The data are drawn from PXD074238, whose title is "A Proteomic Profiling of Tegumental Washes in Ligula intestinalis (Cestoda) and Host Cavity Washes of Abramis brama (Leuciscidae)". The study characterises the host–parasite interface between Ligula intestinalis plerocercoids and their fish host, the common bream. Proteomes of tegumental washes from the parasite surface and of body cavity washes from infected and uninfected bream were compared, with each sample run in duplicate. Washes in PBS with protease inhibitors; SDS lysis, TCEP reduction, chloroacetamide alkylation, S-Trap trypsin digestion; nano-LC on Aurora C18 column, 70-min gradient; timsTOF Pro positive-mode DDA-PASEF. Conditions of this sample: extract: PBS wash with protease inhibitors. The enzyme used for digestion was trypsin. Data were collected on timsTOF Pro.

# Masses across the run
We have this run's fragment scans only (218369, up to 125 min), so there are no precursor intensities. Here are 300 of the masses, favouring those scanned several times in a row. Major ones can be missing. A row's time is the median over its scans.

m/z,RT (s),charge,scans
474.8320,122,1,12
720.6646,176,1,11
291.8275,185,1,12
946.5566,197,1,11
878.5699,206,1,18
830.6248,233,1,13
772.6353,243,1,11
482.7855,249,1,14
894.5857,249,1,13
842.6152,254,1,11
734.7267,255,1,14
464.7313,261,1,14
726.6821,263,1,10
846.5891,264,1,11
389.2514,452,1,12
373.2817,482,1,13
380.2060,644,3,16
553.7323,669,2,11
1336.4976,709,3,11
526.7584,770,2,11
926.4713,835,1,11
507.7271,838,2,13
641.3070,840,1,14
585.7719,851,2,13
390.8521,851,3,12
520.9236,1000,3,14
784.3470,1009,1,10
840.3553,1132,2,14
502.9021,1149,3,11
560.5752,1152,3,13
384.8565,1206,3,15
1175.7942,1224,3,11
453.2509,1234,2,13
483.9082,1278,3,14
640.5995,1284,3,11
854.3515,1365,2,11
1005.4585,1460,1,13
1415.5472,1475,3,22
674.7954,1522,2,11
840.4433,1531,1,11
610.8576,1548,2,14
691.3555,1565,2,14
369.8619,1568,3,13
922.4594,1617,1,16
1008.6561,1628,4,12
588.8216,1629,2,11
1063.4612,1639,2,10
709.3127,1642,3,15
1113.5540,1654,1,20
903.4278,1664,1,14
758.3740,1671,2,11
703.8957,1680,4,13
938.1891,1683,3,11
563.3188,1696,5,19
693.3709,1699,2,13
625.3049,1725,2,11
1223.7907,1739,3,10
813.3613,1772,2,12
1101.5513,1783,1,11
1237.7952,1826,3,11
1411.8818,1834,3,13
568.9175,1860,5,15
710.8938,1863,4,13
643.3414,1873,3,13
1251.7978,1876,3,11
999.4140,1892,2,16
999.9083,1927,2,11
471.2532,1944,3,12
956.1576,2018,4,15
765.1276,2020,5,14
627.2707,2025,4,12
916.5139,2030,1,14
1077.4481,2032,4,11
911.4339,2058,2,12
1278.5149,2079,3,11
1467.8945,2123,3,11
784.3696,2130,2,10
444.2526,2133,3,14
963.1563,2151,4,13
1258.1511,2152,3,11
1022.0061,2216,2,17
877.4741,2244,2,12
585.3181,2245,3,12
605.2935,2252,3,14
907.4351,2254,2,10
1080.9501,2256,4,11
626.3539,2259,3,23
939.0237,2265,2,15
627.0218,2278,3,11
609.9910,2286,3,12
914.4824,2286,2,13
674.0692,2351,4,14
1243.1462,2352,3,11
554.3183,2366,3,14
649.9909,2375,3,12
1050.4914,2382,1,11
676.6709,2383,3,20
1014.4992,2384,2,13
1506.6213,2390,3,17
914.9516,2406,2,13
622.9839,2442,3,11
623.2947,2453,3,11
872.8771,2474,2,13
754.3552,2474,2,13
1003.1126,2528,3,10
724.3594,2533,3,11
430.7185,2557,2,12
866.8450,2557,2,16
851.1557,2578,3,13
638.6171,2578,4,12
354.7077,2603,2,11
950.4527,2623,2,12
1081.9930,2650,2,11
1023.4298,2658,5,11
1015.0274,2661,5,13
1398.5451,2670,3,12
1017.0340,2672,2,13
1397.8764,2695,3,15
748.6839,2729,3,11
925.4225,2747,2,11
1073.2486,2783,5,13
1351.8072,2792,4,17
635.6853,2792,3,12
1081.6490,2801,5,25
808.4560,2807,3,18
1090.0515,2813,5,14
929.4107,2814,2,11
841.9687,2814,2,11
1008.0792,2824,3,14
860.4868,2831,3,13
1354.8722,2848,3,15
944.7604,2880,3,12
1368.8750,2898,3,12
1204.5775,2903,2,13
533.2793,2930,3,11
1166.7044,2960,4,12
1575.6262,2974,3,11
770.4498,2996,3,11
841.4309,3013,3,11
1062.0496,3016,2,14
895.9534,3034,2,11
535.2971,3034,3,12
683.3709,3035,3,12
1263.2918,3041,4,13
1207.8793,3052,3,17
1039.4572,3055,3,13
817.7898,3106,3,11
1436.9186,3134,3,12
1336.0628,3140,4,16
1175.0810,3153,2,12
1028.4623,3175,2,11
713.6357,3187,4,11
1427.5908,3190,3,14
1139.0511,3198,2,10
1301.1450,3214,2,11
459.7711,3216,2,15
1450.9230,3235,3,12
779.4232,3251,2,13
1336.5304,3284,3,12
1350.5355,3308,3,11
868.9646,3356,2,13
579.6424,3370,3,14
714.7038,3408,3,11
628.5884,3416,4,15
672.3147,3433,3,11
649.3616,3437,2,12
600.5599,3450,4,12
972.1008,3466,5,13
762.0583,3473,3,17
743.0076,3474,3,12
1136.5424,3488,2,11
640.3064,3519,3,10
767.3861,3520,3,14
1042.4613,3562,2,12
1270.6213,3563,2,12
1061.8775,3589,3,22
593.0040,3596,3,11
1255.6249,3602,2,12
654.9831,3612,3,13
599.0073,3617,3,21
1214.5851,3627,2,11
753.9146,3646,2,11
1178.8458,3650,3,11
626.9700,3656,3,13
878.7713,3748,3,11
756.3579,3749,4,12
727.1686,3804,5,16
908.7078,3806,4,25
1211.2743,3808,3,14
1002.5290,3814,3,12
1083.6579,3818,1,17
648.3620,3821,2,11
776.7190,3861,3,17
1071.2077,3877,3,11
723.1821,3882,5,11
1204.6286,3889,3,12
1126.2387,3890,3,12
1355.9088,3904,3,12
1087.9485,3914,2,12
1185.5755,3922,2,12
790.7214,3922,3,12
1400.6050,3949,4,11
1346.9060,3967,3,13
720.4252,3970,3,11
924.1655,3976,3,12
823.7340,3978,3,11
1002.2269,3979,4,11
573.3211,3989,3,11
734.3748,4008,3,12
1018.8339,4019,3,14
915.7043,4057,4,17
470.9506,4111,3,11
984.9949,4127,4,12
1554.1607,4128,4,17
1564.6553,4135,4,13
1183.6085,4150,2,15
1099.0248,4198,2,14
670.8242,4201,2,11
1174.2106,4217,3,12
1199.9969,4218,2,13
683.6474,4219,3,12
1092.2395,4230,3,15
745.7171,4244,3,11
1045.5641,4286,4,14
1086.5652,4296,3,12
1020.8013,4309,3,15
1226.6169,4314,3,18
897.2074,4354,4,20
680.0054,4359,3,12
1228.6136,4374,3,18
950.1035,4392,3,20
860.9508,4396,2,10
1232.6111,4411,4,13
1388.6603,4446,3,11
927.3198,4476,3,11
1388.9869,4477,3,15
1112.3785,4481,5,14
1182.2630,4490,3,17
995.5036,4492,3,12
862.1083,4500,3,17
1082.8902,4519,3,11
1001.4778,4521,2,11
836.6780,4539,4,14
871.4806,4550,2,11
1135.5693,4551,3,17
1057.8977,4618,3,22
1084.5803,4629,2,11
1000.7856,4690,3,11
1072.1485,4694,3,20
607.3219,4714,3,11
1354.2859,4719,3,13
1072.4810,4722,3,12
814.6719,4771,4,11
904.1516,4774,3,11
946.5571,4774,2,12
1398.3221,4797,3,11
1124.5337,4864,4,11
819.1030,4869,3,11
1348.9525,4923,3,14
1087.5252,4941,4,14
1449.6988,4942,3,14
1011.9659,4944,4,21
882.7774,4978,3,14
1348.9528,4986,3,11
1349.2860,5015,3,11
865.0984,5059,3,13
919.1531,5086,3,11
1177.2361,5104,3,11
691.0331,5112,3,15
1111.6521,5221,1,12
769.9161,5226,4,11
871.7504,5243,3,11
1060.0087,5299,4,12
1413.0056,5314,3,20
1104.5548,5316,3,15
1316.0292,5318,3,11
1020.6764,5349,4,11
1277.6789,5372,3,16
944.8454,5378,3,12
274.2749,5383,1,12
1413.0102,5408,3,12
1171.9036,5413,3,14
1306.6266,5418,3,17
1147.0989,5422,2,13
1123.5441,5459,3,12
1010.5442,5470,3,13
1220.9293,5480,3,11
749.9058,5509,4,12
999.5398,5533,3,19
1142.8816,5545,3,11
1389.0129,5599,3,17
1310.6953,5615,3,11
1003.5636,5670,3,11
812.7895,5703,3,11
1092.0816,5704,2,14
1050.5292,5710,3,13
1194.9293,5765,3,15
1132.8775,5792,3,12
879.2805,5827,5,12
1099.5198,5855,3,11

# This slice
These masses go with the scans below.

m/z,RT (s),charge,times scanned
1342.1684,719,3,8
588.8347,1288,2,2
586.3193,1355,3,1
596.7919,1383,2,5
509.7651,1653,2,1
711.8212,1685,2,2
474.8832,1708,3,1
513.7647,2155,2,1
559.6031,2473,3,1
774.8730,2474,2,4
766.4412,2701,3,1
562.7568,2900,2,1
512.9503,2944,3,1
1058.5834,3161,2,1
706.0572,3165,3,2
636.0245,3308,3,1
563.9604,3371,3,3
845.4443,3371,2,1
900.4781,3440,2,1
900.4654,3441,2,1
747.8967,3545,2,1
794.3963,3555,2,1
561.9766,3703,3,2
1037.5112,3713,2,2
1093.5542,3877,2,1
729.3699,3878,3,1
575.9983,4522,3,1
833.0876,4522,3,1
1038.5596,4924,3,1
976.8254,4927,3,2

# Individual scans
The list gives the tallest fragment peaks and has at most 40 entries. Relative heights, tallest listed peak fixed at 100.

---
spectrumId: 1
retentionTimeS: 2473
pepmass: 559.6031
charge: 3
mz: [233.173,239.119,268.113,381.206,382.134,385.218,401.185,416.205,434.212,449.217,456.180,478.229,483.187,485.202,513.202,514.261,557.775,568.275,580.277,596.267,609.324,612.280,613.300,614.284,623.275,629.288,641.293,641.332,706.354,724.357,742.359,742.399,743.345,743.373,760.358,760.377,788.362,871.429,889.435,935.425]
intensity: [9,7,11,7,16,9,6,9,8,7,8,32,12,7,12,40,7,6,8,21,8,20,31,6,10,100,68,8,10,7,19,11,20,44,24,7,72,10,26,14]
Call: KGEYYFFIDEHTK (prob. 99%)
Assignments: 382.134 (internal-DEH), 385.218 (y3), 478.229 (b4), 514.261 (y4), 613.300 (a5), 623.275 (b5-H2O), 629.288 (y5), 641.293 (b5), 724.357 (y6-H2O), 788.362 (b6), 871.429 (y7-H2O), 889.435 (y7), 935.425 (b7)

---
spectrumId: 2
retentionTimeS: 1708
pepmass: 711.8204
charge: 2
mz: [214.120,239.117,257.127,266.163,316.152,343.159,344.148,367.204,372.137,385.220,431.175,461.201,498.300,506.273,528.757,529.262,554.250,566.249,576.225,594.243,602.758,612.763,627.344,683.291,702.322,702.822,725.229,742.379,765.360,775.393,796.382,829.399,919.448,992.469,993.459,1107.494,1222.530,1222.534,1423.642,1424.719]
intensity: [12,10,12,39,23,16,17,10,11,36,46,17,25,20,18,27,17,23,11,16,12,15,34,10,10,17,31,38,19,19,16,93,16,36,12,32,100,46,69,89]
Call: SIDDYSDEITHK (prob. 99%)
Assignments: 266.163 (y2-H2O), 316.152 (b3), 344.148 (internal-IDD), 367.204 (y3-H2O), 385.220 (y3), 431.175 (b4), 498.300 (y4), 554.250 (y9²⁺), 566.249 (a5), 576.225 (b5-H2O), 594.243 (b5), 602.758 (y10-H2O²⁺), 627.344 (y5), 702.822 (prec-H2O²⁺), 742.379 (y6), 829.399 (y7), 992.469 (y8), 1107.494 (y9), 1222.530 (y10)

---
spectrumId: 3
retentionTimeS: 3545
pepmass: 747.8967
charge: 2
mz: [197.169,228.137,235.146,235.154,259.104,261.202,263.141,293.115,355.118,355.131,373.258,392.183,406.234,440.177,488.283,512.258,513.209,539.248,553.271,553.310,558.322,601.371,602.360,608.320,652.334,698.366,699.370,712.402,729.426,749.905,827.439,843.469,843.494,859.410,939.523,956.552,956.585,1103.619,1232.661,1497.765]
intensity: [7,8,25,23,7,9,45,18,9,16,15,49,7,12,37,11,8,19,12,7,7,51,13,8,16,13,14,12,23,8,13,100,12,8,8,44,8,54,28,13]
Call: VYEFLNQLDVVR (prob. 99%)
Assignments: 228.137 (internal-LN), 235.146 (a2), 263.141 (b2), 293.115 (internal-YE), 373.258 (y3), 392.183 (b3), 488.283 (y4), 539.248 (b4), 601.371 (y5), 608.320 (y10-NH3²⁺), 652.334 (b5), 698.366 (y11²⁺), 712.402 (y6-NH3), 729.426 (y6), 843.469 (y7), 939.523 (y8-NH3), 956.552 (y8), 1103.619 (y9), 1232.661 (y10)

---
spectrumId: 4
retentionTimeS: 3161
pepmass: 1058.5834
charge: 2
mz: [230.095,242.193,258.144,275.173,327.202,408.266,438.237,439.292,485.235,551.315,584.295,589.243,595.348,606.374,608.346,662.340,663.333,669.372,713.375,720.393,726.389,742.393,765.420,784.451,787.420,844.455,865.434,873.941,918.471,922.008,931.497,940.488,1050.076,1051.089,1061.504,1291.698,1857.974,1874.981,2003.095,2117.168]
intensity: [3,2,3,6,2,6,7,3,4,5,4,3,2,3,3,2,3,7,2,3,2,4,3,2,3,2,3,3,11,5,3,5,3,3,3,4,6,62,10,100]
Call: IKPC[Carbamidomethyl]IGGVILFHETLYQK (prob. 99%)
Assignments: 258.144 (y2-NH3), 275.173 (y2), 327.202 (internal-IGGV), 438.237 (y3), 551.315 (y4), 669.372 (b6), 726.389 (b7), 918.471 (y7), 1050.076 (prec-NH3²⁺), 1291.698 (y10), 1857.974 (y16-NH3), 1874.981 (y16), 2003.095 (y17)

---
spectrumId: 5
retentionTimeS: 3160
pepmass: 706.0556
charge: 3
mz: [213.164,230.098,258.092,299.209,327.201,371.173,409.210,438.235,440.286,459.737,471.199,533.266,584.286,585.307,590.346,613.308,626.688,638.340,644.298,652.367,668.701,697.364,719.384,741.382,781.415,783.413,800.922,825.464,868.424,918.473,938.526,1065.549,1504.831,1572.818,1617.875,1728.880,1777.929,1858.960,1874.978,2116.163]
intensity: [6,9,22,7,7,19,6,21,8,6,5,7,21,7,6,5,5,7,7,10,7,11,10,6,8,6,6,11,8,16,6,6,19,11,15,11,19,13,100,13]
The same neutral mass as scan 4, in a different charge state and at about the same time. Shared peaks include that scan's y3, y7 and y16.
Call: IKPC[Carbamidomethyl]IGGVILFHETLYQK (prob. 99%)
Assignments: 230.098 (internal-PC[Carbamidomethyl]-CO), 258.092 (internal-PC[Carbamidomethyl]), 327.201 (internal-IGGV), 371.173 (internal-PC[Carbamidomethyl]I), 438.235 (y3), 459.737 (y7²⁺), 533.266 (y8²⁺), 584.286 (internal-PC[Carbamidomethyl]IGGV), 652.367 (y5), 781.415 (y6), 825.464 (b8), 918.473 (y7), 1065.549 (y8), 1504.831 (y13), 1617.875 (y14), 1777.929 (y15), 1874.978 (y16), 2116.163 (prec)

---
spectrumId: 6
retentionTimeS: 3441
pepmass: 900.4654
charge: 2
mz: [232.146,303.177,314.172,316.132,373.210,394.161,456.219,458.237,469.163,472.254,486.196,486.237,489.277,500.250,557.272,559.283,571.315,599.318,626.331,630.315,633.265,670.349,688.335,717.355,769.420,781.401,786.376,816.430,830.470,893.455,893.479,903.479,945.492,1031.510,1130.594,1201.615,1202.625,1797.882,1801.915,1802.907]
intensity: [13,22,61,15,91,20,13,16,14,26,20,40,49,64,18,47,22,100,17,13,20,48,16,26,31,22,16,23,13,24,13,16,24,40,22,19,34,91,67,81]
Call: LAQ[Deamidated]WVAVQSVSAWPEK (prob. 95%)
Assignments: 314.172 (b3), 373.210 (y3), 472.254 (a4), 486.237 (internal-AQ[Deamidated]WV), 500.250 (b4), 557.272 (y10-NH3²⁺), 559.283 (y4), 599.318 (b5), 630.315 (y5), 670.349 (b6), 717.355 (y6), 769.420 (b7), 816.430 (y7), 1031.510 (y9), 1130.594 (y10), 1201.615 (y11)

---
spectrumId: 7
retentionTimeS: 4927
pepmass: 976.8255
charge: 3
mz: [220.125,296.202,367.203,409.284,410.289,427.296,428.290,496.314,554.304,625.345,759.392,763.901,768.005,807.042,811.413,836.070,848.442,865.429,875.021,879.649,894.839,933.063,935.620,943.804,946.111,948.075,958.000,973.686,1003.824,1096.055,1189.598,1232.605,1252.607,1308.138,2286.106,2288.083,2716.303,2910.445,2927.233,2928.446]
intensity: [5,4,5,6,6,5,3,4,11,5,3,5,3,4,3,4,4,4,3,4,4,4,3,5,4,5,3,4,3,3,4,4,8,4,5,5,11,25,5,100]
Call: VLTLSEDSPYETLHSFISNAVAPYFK (prob. 60%)
Assignments: 296.202 (b3-H2O), 409.284 (b4-H2O), 427.296 (b4), 496.314 (b5-H2O), 554.304 (y4), 625.345 (y5), 943.804 (y25³⁺), 958.000 (b17-H2O²⁺), 1308.138 (y23²⁺), 2286.106 (y20), 2716.303 (y24)

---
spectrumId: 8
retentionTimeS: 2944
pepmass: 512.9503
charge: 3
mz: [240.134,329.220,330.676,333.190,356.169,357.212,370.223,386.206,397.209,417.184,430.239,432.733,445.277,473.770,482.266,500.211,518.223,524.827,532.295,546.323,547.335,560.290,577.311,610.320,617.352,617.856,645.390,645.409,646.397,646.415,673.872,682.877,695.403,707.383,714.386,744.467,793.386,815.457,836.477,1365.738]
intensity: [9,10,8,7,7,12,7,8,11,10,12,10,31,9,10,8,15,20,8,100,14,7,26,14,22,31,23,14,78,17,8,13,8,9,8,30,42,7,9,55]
Call: FKGPFTDVVTANLK (prob. 99%)
Assignments: 330.676 (b6-H2O²⁺), 333.190 (b3), 357.212 (y3-NH3), 430.239 (b4), 445.277 (y4), 546.323 (y5), 560.290 (b5-NH3), 577.311 (b5), 645.390 (y6), 793.386 (b7)

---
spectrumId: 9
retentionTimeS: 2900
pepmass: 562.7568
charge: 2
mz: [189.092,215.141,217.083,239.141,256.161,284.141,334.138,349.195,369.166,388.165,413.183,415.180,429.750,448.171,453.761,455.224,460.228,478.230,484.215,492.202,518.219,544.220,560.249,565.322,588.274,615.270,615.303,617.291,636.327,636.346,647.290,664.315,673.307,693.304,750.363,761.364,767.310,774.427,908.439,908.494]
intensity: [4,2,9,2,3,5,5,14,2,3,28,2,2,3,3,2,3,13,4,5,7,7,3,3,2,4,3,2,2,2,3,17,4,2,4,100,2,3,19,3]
Call: SEFPWEMAK (prob. 99%)
Assignments: 217.083 (b2), 284.141 (internal-PW), 349.195 (y3), 413.183 (internal-PWE), 460.228 (y4-H2O), 478.230 (y4), 647.290 (b5), 664.315 (y5), 761.364 (y6), 908.439 (y7)

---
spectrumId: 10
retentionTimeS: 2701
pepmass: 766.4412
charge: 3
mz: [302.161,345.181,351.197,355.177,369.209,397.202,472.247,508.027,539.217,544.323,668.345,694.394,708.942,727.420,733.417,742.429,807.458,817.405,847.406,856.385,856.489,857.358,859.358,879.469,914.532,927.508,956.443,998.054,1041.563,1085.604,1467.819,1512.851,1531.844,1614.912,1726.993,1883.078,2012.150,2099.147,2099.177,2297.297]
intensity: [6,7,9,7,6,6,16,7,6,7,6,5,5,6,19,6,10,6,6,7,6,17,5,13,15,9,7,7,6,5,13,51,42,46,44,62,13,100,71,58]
Call: not identified

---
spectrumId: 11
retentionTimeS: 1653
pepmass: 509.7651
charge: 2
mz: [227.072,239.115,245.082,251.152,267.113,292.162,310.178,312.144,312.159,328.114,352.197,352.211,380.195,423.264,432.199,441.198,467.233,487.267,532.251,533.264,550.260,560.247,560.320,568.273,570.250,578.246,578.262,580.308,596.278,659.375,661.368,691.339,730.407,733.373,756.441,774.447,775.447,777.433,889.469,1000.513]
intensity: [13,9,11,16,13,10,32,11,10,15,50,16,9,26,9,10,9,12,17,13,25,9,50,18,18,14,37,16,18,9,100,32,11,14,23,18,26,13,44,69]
Call: EDITHLYK (prob. 98%)
Assignments: 239.115 (internal-TH), 245.082 (b2), 251.152 (internal-HL), 310.178 (y2), 352.197 (internal-ITH), 423.264 (y3), 441.198 (b4-H2O), 560.320 (y4), 568.273 (a5), 578.262 (b5-H2O), 596.278 (b5), 661.368 (y5), 691.339 (b6-H2O), 756.441 (y6-H2O), 774.447 (y6), 889.469 (y7)

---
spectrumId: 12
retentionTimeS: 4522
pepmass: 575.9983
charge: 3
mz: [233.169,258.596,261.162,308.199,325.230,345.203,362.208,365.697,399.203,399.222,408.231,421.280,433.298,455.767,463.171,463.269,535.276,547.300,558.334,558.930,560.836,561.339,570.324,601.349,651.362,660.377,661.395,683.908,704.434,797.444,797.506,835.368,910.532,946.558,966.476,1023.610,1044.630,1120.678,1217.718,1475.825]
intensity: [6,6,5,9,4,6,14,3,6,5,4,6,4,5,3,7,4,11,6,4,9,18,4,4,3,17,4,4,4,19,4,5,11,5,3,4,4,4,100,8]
Call: FLTFPPILHLQLMR (prob. 99%)
Assignments: 233.169 (a2), 261.162 (b2), 308.199 (internal-PPI), 362.208 (b3), 399.222 (y6²⁺), 421.280 (internal-PPIL), 455.767 (y7²⁺), 547.300 (y4), 560.836 (y9²⁺), 570.324 (prec-NH3³⁺), 660.377 (y5), 797.444 (y6), 910.532 (y7), 1023.610 (y8), 1120.678 (y9), 1217.718 (y10)

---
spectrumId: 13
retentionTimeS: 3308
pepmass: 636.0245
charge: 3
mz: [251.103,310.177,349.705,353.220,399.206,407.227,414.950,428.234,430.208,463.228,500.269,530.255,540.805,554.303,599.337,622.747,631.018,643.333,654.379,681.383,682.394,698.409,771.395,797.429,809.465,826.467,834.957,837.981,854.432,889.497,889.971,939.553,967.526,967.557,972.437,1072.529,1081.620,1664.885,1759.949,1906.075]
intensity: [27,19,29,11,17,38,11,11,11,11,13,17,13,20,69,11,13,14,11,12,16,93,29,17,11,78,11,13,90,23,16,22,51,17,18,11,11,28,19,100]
Call: KLEEVVQILGDKFPYK (prob. 99%)
Assignments: 310.177 (y2), 349.705 (b6²⁺), 353.220 (b3-H2O), 399.206 (y6²⁺), 407.227 (y3), 500.269 (b4), 540.805 (y9²⁺), 554.303 (y4), 599.337 (b5), 654.379 (y11²⁺), 681.383 (b6-NH3), 682.394 (y5), 698.409 (b6), 797.429 (y6), 826.467 (b7), 854.432 (y7), 889.497 (y15²⁺), 939.553 (b8), 967.526 (y8), 1664.885 (y14), 1759.949 (b15), 1906.075 (prec)

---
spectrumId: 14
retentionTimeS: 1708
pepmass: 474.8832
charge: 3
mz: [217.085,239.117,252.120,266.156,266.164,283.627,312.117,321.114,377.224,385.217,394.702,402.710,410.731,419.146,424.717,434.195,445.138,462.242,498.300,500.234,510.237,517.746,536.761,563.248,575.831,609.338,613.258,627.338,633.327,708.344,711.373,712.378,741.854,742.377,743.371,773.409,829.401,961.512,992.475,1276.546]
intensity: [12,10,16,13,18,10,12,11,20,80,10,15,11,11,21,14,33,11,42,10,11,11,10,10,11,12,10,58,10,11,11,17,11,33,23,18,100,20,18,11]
The same neutral mass as scan 2, in a different charge state and at about the same time. The peaks in common include that scan's y3, y4, y5, y6, y7 and y8.
Call: SIDDYSDEITHK (prob. 99%)
Assignments: 385.217 (y3), 498.300 (y4), 609.338 (y5-H2O), 627.338 (y5), 742.377 (y6), 829.401 (y7), 992.475 (y8), 1276.546 (b11)

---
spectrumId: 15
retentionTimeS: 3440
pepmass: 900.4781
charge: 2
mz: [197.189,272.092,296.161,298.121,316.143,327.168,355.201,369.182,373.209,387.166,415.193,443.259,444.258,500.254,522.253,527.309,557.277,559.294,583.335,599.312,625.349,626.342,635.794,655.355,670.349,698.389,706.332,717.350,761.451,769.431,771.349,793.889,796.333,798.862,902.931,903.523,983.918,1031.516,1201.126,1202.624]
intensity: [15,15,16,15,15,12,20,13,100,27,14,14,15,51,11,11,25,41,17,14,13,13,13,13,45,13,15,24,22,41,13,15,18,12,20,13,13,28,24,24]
Call: LAQ[Deamidated]WVAVQSVSAWPEK (prob. 40%)
Assignments: 296.161 (b3-H2O), 355.201 (y3-H2O), 373.209 (y3), 387.166 (internal-AQ[Deamidated]W), 500.254 (b4), 557.277 (y10-NH3²⁺), 559.294 (y4), 599.312 (b5), 670.349 (b6), 717.350 (y6), 769.431 (b7), 1031.516 (y9)

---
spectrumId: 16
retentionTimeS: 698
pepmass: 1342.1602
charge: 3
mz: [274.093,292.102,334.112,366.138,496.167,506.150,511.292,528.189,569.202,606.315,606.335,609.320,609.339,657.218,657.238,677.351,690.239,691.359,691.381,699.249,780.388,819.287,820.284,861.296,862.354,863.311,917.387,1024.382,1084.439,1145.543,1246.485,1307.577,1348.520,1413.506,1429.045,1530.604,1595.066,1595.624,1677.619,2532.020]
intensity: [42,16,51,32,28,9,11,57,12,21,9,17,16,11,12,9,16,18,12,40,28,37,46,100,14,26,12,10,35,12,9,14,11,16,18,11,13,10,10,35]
Call: not identified

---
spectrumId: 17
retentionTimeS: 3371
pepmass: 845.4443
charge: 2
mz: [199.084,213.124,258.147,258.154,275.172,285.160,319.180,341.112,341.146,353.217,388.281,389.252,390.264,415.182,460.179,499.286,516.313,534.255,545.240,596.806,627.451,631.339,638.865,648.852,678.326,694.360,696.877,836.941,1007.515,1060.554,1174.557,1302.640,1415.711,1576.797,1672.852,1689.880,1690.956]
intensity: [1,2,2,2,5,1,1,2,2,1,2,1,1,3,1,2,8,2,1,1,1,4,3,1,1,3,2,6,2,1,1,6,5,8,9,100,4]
Call: IGEDFIRDLDQLQK (prob. 90%)
Assignments: 258.147 (y2-NH3), 275.172 (y2), 415.182 (b4), 499.286 (y4-NH3), 516.313 (y4), 631.339 (y5), 836.941 (prec-NH3²⁺), 1174.557 (b10), 1302.640 (b11), 1415.711 (b12), 1576.797 (y13), 1689.880 (prec)

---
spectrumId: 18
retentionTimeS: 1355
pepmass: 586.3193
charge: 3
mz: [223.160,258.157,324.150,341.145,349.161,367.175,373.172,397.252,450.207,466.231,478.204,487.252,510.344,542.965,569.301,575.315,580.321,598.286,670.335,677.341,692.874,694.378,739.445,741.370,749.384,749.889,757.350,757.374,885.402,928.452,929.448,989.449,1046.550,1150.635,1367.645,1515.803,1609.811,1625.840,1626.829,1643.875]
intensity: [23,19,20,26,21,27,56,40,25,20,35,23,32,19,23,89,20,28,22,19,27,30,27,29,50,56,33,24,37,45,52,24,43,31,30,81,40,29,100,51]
Call: LQQTHPQNATQIHLK (prob. 99%)
Assignments: 349.161 (internal-QTH-H2O), 367.175 (internal-QTH), 397.252 (y3), 510.344 (y4), 575.315 (y10²⁺), 580.321 (prec-H2O³⁺), 694.378 (y12²⁺), 739.445 (y6), 749.384 (b13²⁺), 749.889 (y13-NH3²⁺), 929.448 (b8-H2O), 1515.803 (y13), 1625.840 (y14-H2O), 1626.829 (y14-NH3), 1643.875 (y14)

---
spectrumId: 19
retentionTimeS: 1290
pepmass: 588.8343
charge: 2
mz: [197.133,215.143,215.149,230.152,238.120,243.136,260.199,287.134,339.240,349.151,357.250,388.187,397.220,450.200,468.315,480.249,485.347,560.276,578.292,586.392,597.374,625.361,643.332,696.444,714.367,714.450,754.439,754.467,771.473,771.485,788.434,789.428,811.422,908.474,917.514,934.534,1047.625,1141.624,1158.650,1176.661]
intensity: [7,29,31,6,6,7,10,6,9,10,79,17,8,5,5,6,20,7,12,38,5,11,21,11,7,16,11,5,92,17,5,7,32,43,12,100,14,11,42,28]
Call: ELYGQSK[Methyl]PLK (prob. 45%)
Assignments: 215.143 (a2), 230.152 (internal-SK[Methyl]), 243.136 (b2), 260.199 (y2), 339.240 (y3-H2O), 349.151 (internal-YGQ), 357.250 (y3), 388.187 (b3-H2O), 586.392 (y5), 696.444 (y6-H2O), 714.450 (y6), 754.439 (y7-NH3), 771.473 (y7), 917.514 (y8-NH3), 934.534 (y8), 1047.625 (y9), 1176.661 (prec)

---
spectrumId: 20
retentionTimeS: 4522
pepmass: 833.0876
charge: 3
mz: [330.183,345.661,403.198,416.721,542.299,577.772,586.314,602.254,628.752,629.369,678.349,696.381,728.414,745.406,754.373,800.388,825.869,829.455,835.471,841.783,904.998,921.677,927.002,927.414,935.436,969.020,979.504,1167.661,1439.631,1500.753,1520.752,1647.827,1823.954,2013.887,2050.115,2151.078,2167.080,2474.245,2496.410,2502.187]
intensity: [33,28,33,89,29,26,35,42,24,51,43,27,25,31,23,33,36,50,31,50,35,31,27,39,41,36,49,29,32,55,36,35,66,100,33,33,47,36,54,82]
Call: ISFPAIQAAPSFSNSFPQIFGDR (prob. 60%)
Assignments: 330.183 (b3-H2O), 403.198 (internal-SFPA), 416.721 (y7²⁺), 629.369 (b6), 979.504 (y8), 1500.753 (b15-H2O), 1647.827 (b16-H2O), 2151.078 (b20)

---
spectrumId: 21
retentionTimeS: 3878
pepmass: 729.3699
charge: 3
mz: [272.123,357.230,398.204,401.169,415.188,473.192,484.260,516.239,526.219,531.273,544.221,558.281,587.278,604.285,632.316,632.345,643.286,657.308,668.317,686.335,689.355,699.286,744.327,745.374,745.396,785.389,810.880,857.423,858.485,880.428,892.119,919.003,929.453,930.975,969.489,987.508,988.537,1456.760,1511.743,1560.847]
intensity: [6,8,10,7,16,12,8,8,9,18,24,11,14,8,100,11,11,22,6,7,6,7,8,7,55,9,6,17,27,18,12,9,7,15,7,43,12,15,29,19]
Call: IEDDIAVTADGVELLTC[Carbamidomethyl]VPR (prob. 90%)
Assignments: 272.123 (internal-DGV), 401.169 (internal-DGVE), 473.192 (b4), 531.273 (y4), 632.316 (y5), 657.308 (b6), 745.396 (y6), 857.423 (b8), 858.485 (y7)

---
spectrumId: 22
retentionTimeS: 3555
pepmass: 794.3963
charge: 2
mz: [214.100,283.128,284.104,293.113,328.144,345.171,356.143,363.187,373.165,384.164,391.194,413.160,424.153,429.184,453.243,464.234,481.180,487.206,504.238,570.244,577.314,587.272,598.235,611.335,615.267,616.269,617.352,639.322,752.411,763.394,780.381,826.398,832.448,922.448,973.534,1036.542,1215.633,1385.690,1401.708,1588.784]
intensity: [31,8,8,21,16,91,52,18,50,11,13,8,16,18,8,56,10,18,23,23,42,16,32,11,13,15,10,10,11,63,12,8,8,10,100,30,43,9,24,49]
Call: not identified

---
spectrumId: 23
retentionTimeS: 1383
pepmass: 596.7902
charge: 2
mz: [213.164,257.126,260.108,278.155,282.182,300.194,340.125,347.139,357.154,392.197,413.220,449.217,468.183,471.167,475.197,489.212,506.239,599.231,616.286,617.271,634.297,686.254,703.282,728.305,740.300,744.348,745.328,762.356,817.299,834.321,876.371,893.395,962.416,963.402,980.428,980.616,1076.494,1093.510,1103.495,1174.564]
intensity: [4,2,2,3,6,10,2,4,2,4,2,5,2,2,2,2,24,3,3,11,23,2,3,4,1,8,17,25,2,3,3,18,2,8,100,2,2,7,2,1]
Call: unidentified

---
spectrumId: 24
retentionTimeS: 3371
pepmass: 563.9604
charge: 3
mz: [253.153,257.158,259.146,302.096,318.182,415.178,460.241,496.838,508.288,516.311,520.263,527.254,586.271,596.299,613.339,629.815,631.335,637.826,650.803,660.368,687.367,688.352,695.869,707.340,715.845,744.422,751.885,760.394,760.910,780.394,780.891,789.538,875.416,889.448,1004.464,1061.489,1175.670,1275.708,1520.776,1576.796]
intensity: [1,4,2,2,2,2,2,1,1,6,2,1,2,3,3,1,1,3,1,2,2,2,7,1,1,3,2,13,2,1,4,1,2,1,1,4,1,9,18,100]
The same neutral mass as scan 17, in a different charge state and at about the same time. Shared peaks include that scan's b4, y4, y5 and y13.
Call: IGEDFIRDLDQLQK (prob. 99%)
Assignments: 257.158 (y2-H2O), 302.096 (internal-GED), 415.178 (b4), 508.288 (y8²⁺), 516.311 (y4), 613.339 (y5-H2O), 631.335 (y5), 687.367 (y11-NH3²⁺), 695.869 (y11²⁺), 744.422 (y6), 751.885 (y12-NH3²⁺), 760.394 (y12²⁺), 780.394 (y13-NH3²⁺), 1275.708 (y10), 1576.796 (y13)

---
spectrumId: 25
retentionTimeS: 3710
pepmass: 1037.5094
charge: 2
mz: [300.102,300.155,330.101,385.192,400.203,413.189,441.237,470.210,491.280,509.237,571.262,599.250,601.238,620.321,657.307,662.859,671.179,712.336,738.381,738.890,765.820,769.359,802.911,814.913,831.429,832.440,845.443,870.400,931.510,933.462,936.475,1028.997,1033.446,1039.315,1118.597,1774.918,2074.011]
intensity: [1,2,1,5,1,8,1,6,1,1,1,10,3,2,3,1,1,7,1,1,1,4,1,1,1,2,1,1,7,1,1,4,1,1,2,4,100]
Call: C[Pyro-carbamidomethyl]GVIGEIGTSWPITESEKK (prob. 70%)
Assignments: 300.102 (b3), 300.155 (internal-IGE), 385.192 (a4), 413.189 (b4), 441.237 (internal-PITE), 470.210 (b5), 491.280 (y4), 599.250 (b6), 620.321 (y5), 657.307 (internal-PITESE), 712.336 (b7), 738.381 (y13²⁺), 769.359 (b8), 802.911 (y14²⁺), 831.429 (y15²⁺), 870.400 (b9), 931.510 (y8), 1028.997 (prec-NH3²⁺), 1774.918 (y16), 2074.011 (prec)

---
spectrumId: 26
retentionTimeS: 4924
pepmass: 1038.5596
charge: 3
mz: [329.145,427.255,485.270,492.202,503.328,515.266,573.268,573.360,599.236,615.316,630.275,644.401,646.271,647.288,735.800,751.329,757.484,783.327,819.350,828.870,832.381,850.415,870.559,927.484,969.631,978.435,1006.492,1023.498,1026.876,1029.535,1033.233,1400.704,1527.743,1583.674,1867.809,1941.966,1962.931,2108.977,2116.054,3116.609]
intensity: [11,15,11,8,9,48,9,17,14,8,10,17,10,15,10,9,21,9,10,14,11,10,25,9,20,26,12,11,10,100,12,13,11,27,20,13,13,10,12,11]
Call: VLC[Carbamidomethyl]ELAELQDKEVGDGTTSVVIIAAELLK (prob. 90%)
Assignments: 329.145 (internal-VGDG), 427.255 (internal-LAEL), 485.270 (internal-LQDK), 573.360 (y5), 615.316 (b5), 644.401 (y6), 757.484 (y7), 850.415 (b15²⁺), 870.559 (y8), 969.631 (y9), 1023.498 (b19²⁺), 1527.743 (b13)

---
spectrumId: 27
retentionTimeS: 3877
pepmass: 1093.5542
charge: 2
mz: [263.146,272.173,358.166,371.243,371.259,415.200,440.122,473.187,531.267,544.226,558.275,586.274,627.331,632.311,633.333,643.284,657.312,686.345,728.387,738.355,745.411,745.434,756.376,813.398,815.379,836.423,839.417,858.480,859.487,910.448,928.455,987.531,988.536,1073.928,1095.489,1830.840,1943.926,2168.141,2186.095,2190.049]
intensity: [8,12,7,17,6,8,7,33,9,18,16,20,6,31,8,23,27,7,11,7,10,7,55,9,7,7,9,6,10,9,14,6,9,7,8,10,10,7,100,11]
The same neutral mass as scan 21, in a different charge state and at about the same time. Recurring here: that scan's b4, b6, y4, y5, y6 and y7.
Call: IEDDIAVTADGVELLTC[Carbamidomethyl]VPR (prob. 99%)
Assignments: 272.173 (y2), 358.166 (b3), 371.243 (y3), 473.187 (b4), 531.267 (y4), 558.275 (a5), 586.274 (b5), 632.311 (y5), 657.312 (b6), 728.387 (y6-NH3), 738.355 (b7-H2O), 745.411 (y6), 756.376 (b7), 839.417 (b8-H2O), 858.480 (y7), 910.448 (b9-H2O), 928.455 (b9), 987.531 (y8), 2186.095 (prec)

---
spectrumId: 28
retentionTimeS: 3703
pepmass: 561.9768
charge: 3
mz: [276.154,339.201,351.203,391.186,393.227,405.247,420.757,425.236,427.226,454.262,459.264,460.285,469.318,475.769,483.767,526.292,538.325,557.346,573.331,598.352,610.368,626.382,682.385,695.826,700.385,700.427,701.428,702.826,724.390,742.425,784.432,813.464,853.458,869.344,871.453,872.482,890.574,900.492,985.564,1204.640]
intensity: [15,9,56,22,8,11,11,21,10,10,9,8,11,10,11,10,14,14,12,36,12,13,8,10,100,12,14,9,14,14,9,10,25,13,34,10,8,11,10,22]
Call: KNILEWSLPVIDEK (prob. 99%)
Assignments: 276.154 (y2), 339.201 (b3-NH3), 391.186 (y3), 425.236 (internal-PVID), 427.226 (b7-H2O²⁺), 469.318 (b4), 483.767 (b8-H2O²⁺), 598.352 (b5), 682.385 (y6-H2O), 700.385 (y6), 784.432 (b6), 813.464 (y7), 853.458 (b7-H2O), 871.453 (b7), 900.492 (y8)

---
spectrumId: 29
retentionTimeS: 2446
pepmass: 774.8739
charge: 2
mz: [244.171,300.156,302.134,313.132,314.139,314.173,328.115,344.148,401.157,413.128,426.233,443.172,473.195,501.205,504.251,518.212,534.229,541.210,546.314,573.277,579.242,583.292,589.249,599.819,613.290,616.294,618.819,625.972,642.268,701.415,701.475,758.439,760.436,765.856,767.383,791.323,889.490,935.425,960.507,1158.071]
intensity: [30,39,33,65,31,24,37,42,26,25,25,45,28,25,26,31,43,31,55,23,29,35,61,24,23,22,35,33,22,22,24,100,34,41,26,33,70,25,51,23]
Call: SAE[Methyl]DTAAMGDVVQLK (prob. 35%)
Assignments: 302.134 (b3), 314.173 (internal-DVV), 518.212 (b5), 589.249 (b6), 642.268 (b7-H2O), 701.415 (y6), 758.439 (y7), 791.323 (b8), 889.490 (y8), 960.507 (y9)

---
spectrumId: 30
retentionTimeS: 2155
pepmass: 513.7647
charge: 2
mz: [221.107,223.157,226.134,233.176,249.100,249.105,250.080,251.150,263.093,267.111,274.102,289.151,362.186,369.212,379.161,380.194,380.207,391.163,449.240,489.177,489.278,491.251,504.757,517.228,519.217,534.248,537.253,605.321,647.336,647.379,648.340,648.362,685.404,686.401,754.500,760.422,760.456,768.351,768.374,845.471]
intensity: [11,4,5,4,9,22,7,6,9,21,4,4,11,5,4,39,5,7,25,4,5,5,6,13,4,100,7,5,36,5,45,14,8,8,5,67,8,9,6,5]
Call: EHLLPMMR (prob. 95%)
Assignments: 223.157 (internal-HL-CO), 249.100 (b2-H2O), 251.150 (internal-HL), 267.111 (b2), 362.186 (b3-H2O), 380.194 (b3), 449.240 (y7²⁺), 504.757 (prec-H2O²⁺), 517.228 (y4-NH3), 534.248 (y4), 647.336 (y5), 760.422 (y6)

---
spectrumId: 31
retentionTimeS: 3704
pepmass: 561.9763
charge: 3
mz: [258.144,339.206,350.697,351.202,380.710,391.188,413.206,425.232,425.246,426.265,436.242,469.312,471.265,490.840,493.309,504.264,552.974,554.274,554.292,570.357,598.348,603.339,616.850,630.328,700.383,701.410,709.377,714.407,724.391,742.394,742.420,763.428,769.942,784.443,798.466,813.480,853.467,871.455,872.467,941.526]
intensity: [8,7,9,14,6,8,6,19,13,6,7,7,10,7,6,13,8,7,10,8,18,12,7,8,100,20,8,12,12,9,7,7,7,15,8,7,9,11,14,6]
The same precursor as scan 28 and at about the same time. The peaks in common include scan 28's b4, b5, b6, b7, y3, y6 and y7.
Call: KNILEWSLPVIDEK (prob. 99%)
Assignments: 258.144 (y2-H2O), 339.206 (b3-NH3), 350.697 (y6²⁺), 391.188 (y3), 436.242 (b7²⁺), 469.312 (b4), 504.264 (y4), 570.357 (a5), 598.348 (b5), 603.339 (y5), 700.383 (y6), 784.443 (b6), 813.480 (y7), 853.467 (b7-H2O), 871.455 (b7)

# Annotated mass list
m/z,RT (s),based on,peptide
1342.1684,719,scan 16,unknown
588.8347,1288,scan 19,ELYGQSK[Methyl]PLK (only a guess)
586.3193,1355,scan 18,LQQTHPQNATQIHLK
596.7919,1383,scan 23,unknown
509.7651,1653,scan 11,EDITHLYK
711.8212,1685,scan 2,SIDDYSDEITHK
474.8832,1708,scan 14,SIDDYSDEITHK
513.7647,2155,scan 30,EHLLPMMR
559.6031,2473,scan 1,KGEYYFFIDEHTK
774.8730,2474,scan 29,SAE[Methyl]DTAAMGDVVQLK (only a guess)
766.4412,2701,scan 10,unknown
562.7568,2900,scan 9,SEFPWEMAK
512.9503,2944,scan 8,FKGPFTDVVTANLK
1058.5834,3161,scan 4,IKPC[Carbamidomethyl]IGGVILFHETLYQK
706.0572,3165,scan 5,IKPC[Carbamidomethyl]IGGVILFHETLYQK
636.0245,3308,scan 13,KLEEVVQILGDKFPYK
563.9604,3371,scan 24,IGEDFIRDLDQLQK
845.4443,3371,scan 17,IGEDFIRDLDQLQK
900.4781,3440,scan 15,LAQ[Deamidated]WVAVQSVSAWPEK (only a guess)
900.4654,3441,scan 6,LAQ[Deamidated]WVAVQSVSAWPEK
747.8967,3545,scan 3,VYEFLNQLDVVR
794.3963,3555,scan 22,unknown
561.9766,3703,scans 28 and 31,KNILEWSLPVIDEK
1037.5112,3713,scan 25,C[Pyro-carbamidomethyl]GVIGEIGTSWPITESEKK (uncertain)
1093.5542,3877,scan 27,IEDDIAVTADGVELLTC[Carbamidomethyl]VPR
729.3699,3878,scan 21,IEDDIAVTADGVELLTC[Carbamidomethyl]VPR
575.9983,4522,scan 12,FLTFPPILHLQLMR
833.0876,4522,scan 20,ISFPAIQAAPSFSNSFPQIFGDR (uncertain)
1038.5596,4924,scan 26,VLC[Carbamidomethyl]ELAELQDKEVGDGTTSVVIIAAELLK
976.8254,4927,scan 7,VLTLSEDSPYETLHSFISNAVAPYFK (uncertain)